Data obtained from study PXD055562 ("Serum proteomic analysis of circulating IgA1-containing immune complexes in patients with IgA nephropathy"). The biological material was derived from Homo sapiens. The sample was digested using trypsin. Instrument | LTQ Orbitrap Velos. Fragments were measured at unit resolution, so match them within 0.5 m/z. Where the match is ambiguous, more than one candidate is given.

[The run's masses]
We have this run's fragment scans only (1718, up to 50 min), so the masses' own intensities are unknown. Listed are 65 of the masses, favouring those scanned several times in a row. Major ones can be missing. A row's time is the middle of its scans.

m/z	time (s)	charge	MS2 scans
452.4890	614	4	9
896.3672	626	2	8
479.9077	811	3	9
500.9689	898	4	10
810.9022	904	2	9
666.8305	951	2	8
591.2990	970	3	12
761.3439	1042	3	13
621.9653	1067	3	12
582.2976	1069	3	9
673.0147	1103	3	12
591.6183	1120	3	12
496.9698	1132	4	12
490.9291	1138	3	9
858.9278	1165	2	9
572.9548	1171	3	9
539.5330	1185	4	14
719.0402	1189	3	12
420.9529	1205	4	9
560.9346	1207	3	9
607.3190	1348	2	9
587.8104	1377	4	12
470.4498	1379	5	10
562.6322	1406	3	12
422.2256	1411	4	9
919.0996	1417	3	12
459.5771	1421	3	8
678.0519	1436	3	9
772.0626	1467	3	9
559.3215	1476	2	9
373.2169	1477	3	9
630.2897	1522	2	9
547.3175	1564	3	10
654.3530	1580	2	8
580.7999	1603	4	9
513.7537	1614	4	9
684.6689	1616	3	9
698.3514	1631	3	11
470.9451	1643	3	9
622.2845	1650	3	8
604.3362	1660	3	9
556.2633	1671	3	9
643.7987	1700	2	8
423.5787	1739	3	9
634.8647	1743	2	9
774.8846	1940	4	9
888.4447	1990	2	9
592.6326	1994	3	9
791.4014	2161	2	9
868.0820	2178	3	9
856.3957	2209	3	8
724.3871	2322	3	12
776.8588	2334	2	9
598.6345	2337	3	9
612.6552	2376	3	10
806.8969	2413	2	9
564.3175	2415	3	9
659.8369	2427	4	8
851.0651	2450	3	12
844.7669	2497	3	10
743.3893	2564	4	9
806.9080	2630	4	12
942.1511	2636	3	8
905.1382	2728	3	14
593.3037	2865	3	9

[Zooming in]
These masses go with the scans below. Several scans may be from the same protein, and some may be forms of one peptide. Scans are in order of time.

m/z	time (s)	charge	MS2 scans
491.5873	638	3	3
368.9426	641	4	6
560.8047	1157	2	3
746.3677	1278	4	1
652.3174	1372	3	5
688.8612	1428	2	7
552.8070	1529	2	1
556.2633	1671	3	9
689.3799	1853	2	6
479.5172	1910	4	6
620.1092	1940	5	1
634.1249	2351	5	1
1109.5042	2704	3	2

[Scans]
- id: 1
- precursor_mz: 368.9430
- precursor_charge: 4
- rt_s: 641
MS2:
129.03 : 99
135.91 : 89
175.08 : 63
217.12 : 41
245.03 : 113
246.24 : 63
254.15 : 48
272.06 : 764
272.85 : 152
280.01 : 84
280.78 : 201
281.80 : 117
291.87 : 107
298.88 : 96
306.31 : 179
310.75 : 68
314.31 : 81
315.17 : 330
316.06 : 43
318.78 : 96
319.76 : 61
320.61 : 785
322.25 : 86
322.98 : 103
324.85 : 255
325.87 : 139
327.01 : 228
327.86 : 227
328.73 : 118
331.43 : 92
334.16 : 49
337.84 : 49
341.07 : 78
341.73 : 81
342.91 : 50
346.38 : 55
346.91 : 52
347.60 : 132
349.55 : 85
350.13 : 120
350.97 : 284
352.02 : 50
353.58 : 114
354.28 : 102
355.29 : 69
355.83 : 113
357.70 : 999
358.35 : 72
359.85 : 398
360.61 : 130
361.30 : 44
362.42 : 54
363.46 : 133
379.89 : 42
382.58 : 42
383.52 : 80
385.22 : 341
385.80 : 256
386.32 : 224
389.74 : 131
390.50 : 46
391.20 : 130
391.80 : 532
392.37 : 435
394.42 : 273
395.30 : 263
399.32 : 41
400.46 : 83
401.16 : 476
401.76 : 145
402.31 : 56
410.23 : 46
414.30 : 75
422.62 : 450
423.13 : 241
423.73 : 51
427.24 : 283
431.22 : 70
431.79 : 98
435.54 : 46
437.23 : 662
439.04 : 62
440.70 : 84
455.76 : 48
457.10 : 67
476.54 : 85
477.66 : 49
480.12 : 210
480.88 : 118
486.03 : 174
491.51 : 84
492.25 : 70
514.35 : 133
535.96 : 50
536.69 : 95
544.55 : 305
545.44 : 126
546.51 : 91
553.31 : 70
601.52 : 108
Ions assigned:
175.08	y1
272.06	y2
385.22	y3
514.35	y4
427.24	y7++
491.51	y8++
437.23	y11+++
492.25	b4
354.28	b6++
422.62	b7++
320.61	b8+++
544.55	b9++
601.52	b10++
Top candidate: YKAEKSHDELPR (0.99)
Source protein: Apolipoprotein B-100 (APOB, P04114)

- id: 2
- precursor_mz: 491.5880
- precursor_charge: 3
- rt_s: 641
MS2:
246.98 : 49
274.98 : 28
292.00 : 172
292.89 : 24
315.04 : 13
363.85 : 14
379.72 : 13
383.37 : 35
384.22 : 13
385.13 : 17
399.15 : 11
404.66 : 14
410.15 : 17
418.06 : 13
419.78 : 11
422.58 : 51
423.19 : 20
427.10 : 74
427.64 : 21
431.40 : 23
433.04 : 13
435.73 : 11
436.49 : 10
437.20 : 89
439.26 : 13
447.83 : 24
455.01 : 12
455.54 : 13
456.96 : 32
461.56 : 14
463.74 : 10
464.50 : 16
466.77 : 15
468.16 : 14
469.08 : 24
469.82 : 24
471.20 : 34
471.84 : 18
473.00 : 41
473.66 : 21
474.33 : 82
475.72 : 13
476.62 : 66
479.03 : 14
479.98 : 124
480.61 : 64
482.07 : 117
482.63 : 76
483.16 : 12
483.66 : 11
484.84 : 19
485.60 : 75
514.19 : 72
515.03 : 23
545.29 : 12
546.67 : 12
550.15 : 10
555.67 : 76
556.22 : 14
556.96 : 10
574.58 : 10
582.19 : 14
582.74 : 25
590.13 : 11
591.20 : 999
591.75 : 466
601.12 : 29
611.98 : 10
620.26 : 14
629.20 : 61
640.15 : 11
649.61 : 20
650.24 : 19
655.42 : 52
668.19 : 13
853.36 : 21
Same neutral mass as scan 1, in a different charge state and at about the same time. Recurring here: that scan's b7++, y4, y7++ and y11+++.
Ions assigned:
514.19	y4
629.20	y5
853.36	y7
427.10	y7++
555.67	y9++
591.20	y10++
655.42	y11++
437.20	y11+++
292.00	b2
422.58	b7++
479.98	b8++
482.07	y8-H2O++
474.33	b4-H2O
515.03	y4 isotope
Top candidate: YKAEKSHDELPR (0.99)
Source protein: Apolipoprotein B-100 (APOB, P04114)

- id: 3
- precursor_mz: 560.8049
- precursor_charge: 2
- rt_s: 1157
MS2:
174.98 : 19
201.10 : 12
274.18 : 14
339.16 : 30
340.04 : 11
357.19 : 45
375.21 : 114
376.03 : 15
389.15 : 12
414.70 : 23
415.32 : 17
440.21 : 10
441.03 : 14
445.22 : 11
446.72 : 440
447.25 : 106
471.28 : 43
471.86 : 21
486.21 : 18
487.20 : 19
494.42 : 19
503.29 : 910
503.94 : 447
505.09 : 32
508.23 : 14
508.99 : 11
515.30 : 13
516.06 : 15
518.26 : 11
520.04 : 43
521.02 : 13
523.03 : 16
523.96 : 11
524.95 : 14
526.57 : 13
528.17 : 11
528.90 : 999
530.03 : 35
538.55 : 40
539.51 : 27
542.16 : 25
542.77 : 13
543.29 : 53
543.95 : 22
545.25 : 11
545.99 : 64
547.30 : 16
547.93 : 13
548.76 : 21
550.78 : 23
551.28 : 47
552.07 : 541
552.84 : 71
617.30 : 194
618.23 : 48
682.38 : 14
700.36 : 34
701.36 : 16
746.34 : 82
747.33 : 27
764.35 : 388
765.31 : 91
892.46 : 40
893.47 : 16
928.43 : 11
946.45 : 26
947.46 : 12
Ions assigned:
375.21	y3
764.35	y6
892.46	y7
446.72	y7++
503.29	y8++
746.34	b6
946.45	b8
339.16	b3-H2O
617.30	y5 or b5
552.07	prec-H2O++
376.03	y3 isotope
765.31	y6 isotope
893.47	y7 isotope
947.46	b8 isotope
Top candidate: DLKM(+15.99)LETVR (0.99)
Source protein: Apolipoprotein B-100 (APOB, P04114)

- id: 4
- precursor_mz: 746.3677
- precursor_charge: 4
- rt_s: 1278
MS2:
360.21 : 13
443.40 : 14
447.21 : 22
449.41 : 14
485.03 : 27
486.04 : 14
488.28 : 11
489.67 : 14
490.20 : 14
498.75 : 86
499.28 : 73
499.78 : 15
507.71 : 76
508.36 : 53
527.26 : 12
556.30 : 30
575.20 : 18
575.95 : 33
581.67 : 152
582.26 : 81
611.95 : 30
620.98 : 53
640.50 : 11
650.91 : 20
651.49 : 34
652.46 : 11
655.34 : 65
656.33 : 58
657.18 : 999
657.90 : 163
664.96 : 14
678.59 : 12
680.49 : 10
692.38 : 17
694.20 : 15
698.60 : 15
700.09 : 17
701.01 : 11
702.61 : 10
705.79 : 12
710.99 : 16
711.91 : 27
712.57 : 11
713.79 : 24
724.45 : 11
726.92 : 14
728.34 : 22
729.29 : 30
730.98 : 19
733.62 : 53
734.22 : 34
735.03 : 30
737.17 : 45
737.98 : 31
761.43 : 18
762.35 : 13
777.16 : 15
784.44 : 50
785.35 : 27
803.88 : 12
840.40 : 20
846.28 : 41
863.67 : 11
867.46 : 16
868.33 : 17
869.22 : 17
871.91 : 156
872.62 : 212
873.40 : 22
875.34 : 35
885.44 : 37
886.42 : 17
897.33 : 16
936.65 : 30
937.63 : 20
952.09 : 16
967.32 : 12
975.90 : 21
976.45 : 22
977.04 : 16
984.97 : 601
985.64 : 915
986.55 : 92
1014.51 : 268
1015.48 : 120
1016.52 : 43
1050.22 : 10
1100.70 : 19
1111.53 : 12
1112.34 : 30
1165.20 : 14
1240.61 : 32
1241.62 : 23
Ions assigned:
936.65	y17++
984.97	y18++
657.18	y18+++
1014.51	b10
507.71	b10++
556.30	b11++
498.75	b10-H2O++
1015.48	b10 isotope
Top candidate: TSLAQHFTAGPGRASGVTCLYFVEEGQR (0.90)
Source protein: tRNA (uracil-5-)-methyltransferase homolog A (TRMT2A, Q8IZ69)

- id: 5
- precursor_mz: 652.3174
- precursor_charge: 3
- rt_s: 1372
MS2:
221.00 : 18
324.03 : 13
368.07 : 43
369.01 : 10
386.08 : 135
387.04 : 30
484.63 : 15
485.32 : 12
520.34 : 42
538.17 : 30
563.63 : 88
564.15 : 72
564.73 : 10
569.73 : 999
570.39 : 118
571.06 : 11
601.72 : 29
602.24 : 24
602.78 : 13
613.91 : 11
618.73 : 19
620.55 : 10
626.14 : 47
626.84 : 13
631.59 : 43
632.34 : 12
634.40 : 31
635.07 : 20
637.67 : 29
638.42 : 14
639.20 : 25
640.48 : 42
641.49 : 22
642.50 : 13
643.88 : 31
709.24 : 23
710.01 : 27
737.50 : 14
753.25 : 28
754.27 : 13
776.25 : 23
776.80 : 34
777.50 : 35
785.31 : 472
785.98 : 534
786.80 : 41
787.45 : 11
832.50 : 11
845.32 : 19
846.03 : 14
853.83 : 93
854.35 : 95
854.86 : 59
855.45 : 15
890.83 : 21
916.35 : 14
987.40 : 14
Ions assigned:
538.17	y4
639.20	y5
753.25	y6
785.31	y13++
854.35	y14++
569.73	y14+++
386.08	b3
601.72	b10++
709.24	b12++
890.83	b15++
563.63	y14-H2O+++
387.04	b3 isotope
754.27	y6 isotope
Top candidate: TFHPLRSEAYNTFSER (0.99)
Source protein: Coagulation factor V (F5, P12259)

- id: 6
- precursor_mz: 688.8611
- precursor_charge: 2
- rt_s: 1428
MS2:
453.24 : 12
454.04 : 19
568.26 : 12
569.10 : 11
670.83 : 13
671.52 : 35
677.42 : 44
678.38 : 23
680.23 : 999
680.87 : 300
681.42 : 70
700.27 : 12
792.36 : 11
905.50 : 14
Ions assigned:
677.42	y5
700.27	b6
680.23	prec-H2O++
678.38	y5 isotope
Top candidate: QIDDIDVRFQK (0.90)
Source protein: Apolipoprotein B-100 (APOB, P04114)

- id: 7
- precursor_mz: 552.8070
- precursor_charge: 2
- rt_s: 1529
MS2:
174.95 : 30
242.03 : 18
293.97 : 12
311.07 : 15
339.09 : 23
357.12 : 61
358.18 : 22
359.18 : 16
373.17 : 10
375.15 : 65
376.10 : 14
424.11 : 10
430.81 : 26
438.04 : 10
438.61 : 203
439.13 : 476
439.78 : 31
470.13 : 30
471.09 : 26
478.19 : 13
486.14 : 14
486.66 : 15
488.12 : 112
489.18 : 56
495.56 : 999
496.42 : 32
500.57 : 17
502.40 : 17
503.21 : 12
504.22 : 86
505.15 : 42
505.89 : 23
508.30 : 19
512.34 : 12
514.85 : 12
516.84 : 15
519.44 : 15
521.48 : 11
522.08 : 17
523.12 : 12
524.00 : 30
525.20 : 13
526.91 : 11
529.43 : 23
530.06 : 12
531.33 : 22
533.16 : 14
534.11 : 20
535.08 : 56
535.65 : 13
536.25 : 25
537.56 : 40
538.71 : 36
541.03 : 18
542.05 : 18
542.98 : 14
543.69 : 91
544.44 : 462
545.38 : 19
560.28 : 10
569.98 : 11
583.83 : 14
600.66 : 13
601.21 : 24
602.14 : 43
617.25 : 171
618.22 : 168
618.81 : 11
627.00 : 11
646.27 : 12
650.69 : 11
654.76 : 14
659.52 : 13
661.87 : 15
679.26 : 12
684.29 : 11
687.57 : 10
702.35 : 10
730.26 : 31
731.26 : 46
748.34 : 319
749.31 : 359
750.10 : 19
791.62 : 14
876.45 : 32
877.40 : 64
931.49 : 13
Compared with scan 3, this peptide measures about 16.00 Da lighter. The peaks in common include scan 3's y3. Shifted by that mass, divided by the ion's charge: that scan's b6 to 730.26, y6 to 748.34, y7 to 876.45, y7++ to 439.13, y8++ to 495.56.
Ions assigned:
174.95	y1
375.15	y3
504.22	y4
617.25	y5
748.34	y6
876.45	y7
439.13	y7++
495.56	y8++
488.12	b4
601.21	b5
730.26	b6
731.26	y6-NH3
339.09	b3-H2O
470.13	b4-H2O
543.69	prec-H2O++
376.10	y3 isotope
Top candidate: DLKMLETVR (0.99)
Source protein: Apolipoprotein B-100 (APOB, P04114)

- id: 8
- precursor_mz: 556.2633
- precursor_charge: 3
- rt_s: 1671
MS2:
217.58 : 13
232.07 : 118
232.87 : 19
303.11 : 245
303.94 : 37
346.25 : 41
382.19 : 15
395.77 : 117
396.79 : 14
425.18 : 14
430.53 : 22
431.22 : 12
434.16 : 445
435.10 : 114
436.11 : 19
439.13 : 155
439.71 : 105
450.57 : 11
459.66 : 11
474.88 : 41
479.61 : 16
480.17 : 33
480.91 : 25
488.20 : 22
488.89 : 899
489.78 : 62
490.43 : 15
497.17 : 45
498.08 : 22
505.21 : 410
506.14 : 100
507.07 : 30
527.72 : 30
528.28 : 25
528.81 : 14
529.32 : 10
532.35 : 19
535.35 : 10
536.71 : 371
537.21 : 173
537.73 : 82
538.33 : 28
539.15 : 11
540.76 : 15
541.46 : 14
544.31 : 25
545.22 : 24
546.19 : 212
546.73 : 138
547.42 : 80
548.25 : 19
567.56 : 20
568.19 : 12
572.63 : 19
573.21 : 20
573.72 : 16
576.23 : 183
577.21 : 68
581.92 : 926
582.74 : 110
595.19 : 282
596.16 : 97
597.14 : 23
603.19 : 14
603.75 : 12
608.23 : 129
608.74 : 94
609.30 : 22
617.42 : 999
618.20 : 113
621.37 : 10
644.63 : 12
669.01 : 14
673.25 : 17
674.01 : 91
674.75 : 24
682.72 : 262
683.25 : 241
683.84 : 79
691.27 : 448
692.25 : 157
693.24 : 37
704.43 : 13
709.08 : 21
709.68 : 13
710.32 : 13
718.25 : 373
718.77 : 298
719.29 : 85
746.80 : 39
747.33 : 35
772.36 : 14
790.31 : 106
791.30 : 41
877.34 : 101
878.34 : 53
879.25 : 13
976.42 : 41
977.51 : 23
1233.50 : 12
Ions assigned:
232.07	y2
303.11	y3
434.16	y4
505.21	y5
576.23	y6
691.27	y7
346.25	y7++
790.31	y8
395.77	y8++
536.71	y11++
439.13	b3
595.19	b5
877.34	b8
976.42	b9
488.89	b9++
546.19	b10++
581.92	b11++
1233.50	b12
617.42	b12++
682.72	b13++
718.25	b14++
746.80	b15++
527.72	y11-H2O++
608.23	b12-H2O++
435.10	y4 isotope
506.14	y5 isotope
596.16	b5 isotope
791.30	y8 isotope
878.34	b8 isotope
977.51	b9 isotope
Top candidate: DWHGVPGQVDAAMAGR (0.99)
Source protein: Vitronectin (VTN, P04004)

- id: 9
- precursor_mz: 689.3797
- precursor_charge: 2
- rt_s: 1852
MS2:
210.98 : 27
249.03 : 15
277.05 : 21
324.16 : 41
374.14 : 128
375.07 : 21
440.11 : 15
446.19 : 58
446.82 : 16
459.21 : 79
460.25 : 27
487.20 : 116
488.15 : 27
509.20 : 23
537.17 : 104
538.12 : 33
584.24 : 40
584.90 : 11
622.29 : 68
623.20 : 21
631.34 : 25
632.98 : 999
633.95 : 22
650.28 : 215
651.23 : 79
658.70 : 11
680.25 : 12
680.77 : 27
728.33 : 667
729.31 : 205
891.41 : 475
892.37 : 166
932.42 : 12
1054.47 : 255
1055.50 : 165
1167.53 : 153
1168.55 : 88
Ions assigned:
446.19	y4
631.34	y6
728.33	y7
891.41	y8
1054.47	y9
1167.53	y10
584.24	y10++
632.98	y11++
210.98	b2
324.16	b3
487.20	b4
650.28	b5
932.42	b8
459.21	a4
622.29	a5
488.15	b4 isotope
651.23	b5 isotope
892.37	y8 isotope
1055.50	y9 isotope
1168.55	y10 isotope
Top candidate: IPLYYPNAGLTR (0.99)
Source protein: Apolipoprotein(a) (LPA, P08519)

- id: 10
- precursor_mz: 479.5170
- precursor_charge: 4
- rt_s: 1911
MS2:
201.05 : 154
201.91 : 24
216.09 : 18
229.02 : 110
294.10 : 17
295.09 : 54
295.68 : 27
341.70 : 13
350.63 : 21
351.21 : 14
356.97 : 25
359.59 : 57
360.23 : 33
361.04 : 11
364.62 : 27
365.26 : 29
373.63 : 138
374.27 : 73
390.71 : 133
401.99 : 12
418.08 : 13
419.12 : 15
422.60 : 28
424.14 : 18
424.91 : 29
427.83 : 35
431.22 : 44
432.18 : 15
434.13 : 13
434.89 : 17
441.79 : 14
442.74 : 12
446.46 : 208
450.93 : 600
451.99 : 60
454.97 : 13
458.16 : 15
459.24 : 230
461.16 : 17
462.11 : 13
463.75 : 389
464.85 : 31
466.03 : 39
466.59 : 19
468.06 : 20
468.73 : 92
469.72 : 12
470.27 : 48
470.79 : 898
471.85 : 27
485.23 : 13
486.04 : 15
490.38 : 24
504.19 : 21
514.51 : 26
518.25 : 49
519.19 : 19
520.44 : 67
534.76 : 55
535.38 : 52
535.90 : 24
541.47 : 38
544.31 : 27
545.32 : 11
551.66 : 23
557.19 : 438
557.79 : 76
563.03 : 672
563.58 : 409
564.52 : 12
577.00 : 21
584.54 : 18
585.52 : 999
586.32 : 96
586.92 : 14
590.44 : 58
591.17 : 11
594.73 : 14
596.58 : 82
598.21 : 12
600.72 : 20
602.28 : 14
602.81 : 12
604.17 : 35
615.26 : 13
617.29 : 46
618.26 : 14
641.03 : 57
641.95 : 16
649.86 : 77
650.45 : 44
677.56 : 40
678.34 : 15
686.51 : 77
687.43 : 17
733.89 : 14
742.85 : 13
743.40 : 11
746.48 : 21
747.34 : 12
Ions assigned:
431.22	y3
544.31	y4
585.52	y10++
390.71	y10+++
563.03	y14+++
229.02	b2
504.19	b4
617.29	b5
746.48	b6
373.63	b6++
201.05	a2
432.18	y3 isotope
545.32	y4 isotope
618.26	b5 isotope
747.34	b6 isotope
Top candidate: DLKM(+15.99)LETVRTPALHFK (0.99)
Source protein: Apolipoprotein B-100 (APOB, P04114)

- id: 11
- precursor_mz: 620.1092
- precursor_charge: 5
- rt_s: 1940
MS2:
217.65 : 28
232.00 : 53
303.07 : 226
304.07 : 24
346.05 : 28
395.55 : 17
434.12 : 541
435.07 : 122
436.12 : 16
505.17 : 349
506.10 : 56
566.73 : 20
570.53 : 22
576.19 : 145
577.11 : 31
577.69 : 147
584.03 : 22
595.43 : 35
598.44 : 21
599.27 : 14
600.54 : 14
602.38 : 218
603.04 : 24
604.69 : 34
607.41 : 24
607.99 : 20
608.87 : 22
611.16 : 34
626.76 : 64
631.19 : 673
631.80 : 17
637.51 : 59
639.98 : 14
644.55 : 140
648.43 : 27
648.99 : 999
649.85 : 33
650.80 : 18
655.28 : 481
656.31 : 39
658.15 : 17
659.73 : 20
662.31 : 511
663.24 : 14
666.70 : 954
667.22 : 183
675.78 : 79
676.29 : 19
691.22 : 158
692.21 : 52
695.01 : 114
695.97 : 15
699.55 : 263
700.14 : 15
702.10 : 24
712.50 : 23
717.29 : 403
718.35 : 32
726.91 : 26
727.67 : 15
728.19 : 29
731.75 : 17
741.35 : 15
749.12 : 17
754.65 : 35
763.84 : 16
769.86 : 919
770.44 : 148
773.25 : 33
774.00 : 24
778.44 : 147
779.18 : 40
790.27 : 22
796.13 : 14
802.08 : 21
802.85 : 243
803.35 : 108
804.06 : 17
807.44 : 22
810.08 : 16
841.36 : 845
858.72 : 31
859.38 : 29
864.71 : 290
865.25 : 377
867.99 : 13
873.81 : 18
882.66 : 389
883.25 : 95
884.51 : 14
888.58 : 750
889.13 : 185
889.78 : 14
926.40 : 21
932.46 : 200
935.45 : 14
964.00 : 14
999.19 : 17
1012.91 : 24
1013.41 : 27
Compared with scan 8, the neutral mass is about 1429.74 Da heavier. Shared peaks include scan 8's y3, y4, y5, y6, y7 and y8.
Ions assigned:
303.07	y3
434.12	y4
505.17	y5
576.19	y6
691.22	y7
790.27	y8
1012.91	b18++
769.86	b21+++
802.85	b22+++
841.36	b23+++
864.71	b24+++
888.58	b25+++
932.46	b26+++
435.07	y4 isotope
506.10	y5 isotope
577.11	y6 isotope
692.21	y7 isotope
Top candidate: TSAGTRQPQFISRDWHGVPGQVDAAMAGR (0.99)
Source protein: Vitronectin (VTN, P04004)

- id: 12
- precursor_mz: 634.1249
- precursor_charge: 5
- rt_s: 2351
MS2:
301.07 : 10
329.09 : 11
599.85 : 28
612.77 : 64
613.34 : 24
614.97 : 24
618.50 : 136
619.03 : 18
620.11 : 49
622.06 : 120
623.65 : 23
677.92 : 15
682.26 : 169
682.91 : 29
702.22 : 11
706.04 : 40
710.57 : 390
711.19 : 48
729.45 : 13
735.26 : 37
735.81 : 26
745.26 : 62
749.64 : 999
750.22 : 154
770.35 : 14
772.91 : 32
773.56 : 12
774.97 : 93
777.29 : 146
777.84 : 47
Ions assigned:
612.77	b11++
750.22	b19+++
Top candidate: ATGVLYDYVNKYHWEHTGLTLREVSSK (0.60)
Source protein: Apolipoprotein B-100 (APOB, P04114), if the peptide is right

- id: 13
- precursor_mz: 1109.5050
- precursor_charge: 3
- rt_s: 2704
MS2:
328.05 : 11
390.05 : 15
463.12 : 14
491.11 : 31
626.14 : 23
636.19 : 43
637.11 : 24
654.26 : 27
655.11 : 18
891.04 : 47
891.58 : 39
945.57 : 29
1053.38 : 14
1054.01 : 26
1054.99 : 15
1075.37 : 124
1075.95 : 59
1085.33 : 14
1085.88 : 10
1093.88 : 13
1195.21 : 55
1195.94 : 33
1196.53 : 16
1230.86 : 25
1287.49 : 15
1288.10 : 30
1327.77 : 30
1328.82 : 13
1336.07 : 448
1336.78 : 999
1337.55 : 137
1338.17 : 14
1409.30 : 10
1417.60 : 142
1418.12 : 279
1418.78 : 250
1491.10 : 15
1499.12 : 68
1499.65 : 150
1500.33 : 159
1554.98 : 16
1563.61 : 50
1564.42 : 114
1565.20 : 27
Ions assigned:
1195.94	y21++
1336.78	y24++
1418.78	y25++
1500.33	y26++
1564.42	y27++
1075.95	y28+++
491.11	b4
654.26	b5
636.19	b5-H2O
Top candidate: TPEYYPNAGLIMNYCRNPDAVAAPYCYTR (0.90)
Source protein: Apolipoprotein(a) (LPA, P08519)

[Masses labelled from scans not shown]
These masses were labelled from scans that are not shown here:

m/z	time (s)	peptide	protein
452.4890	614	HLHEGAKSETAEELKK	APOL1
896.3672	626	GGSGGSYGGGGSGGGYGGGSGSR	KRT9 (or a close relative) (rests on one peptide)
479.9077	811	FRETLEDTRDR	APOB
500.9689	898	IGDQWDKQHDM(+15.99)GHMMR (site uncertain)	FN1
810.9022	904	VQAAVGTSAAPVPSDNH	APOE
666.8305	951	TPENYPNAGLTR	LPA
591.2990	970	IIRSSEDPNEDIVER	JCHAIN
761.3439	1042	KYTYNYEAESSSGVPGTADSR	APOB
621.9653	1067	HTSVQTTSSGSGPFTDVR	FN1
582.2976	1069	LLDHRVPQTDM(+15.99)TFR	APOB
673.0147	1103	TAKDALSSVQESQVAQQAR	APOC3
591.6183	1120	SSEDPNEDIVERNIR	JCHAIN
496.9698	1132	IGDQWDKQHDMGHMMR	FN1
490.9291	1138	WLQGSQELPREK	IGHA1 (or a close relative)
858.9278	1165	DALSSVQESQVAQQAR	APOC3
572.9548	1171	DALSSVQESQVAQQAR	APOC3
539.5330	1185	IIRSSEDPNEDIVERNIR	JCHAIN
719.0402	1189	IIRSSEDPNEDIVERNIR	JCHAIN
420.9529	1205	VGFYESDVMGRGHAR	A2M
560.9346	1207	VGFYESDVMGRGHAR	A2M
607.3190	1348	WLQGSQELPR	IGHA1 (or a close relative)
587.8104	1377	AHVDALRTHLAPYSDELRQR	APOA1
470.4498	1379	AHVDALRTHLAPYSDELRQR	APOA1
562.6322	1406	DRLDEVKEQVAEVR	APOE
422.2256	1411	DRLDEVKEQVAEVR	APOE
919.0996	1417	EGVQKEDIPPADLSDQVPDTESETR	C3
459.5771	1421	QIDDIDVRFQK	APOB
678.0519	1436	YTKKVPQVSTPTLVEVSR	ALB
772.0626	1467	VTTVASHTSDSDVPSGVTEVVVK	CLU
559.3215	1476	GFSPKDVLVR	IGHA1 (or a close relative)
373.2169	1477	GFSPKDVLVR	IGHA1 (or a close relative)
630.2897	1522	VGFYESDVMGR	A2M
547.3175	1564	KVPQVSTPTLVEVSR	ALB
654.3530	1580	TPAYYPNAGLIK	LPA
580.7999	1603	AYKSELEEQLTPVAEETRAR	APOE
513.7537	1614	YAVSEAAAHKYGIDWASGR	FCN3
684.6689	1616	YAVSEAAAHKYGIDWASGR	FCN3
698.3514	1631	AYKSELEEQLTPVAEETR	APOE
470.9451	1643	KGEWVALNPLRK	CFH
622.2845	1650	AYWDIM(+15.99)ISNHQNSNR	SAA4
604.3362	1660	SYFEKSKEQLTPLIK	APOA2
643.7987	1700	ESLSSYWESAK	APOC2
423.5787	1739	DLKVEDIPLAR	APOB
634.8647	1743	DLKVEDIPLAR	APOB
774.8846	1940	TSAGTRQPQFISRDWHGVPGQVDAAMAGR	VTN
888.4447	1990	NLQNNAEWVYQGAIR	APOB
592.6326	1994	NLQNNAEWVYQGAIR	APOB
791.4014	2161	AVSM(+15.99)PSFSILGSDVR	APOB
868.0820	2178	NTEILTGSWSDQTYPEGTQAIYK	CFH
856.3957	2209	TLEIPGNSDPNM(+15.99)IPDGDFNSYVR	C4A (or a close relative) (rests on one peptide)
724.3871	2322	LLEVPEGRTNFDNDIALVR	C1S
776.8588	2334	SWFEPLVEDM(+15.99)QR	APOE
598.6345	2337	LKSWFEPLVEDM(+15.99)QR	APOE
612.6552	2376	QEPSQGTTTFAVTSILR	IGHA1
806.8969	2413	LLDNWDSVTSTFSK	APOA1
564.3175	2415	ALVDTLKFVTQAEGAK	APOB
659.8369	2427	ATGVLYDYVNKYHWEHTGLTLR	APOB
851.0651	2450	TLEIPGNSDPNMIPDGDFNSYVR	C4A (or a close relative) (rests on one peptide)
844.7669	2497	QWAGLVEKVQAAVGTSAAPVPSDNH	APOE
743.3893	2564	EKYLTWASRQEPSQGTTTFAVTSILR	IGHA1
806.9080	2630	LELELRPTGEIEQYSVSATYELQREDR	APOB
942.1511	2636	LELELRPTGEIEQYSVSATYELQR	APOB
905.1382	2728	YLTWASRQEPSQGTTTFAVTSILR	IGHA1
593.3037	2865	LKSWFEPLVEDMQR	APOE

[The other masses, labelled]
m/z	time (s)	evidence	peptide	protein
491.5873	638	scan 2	YKAEKSHDELPR	APOB
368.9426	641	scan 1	YKAEKSHDELPR	APOB
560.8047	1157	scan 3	DLKM(+15.99)LETVR	APOB
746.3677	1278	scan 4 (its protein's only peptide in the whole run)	TSLAQHFTAGPGRASGVTCLYFVEEGQR	TRMT2A (rests on one peptide)
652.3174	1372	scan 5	TFHPLRSEAYNTFSER	F5
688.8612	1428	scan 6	QIDDIDVRFQK	APOB
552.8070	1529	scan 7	DLKMLETVR	APOB
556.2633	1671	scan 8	DWHGVPGQVDAAMAGR	VTN
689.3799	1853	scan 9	IPLYYPNAGLTR	LPA
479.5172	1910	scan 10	DLKM(+15.99)LETVRTPALHFK	APOB
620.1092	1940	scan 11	TSAGTRQPQFISRDWHGVPGQVDAAMAGR	VTN
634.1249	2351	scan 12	ATGVLYDYVNKYHWEHTGLTLREVSSK (uncertain)	APOB, if the peptide is right
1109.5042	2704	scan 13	TPEYYPNAGLIMNYCRNPDAVAAPYCYTR	LPA

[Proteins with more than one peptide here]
- Scans 1, 2, 3, 6, 7 and 10: 4 peptides of Apolipoprotein B-100 (APOB, P04114). These scans cover residues 1309-1324, 3233-3244 and 4122-4132 of its 4563 residues. Scan 12 may belong here too.
- Scans 8 and 11: 2 peptides of Vitronectin (VTN, P04004). These scans cover residues 325-353 of its 478 residues.
- Scans 9 and 13: 2 peptides of Apolipoprotein(a) (LPA, P08519). These scans cover residues 177-205 and 1423-1434 of its 2040 residues.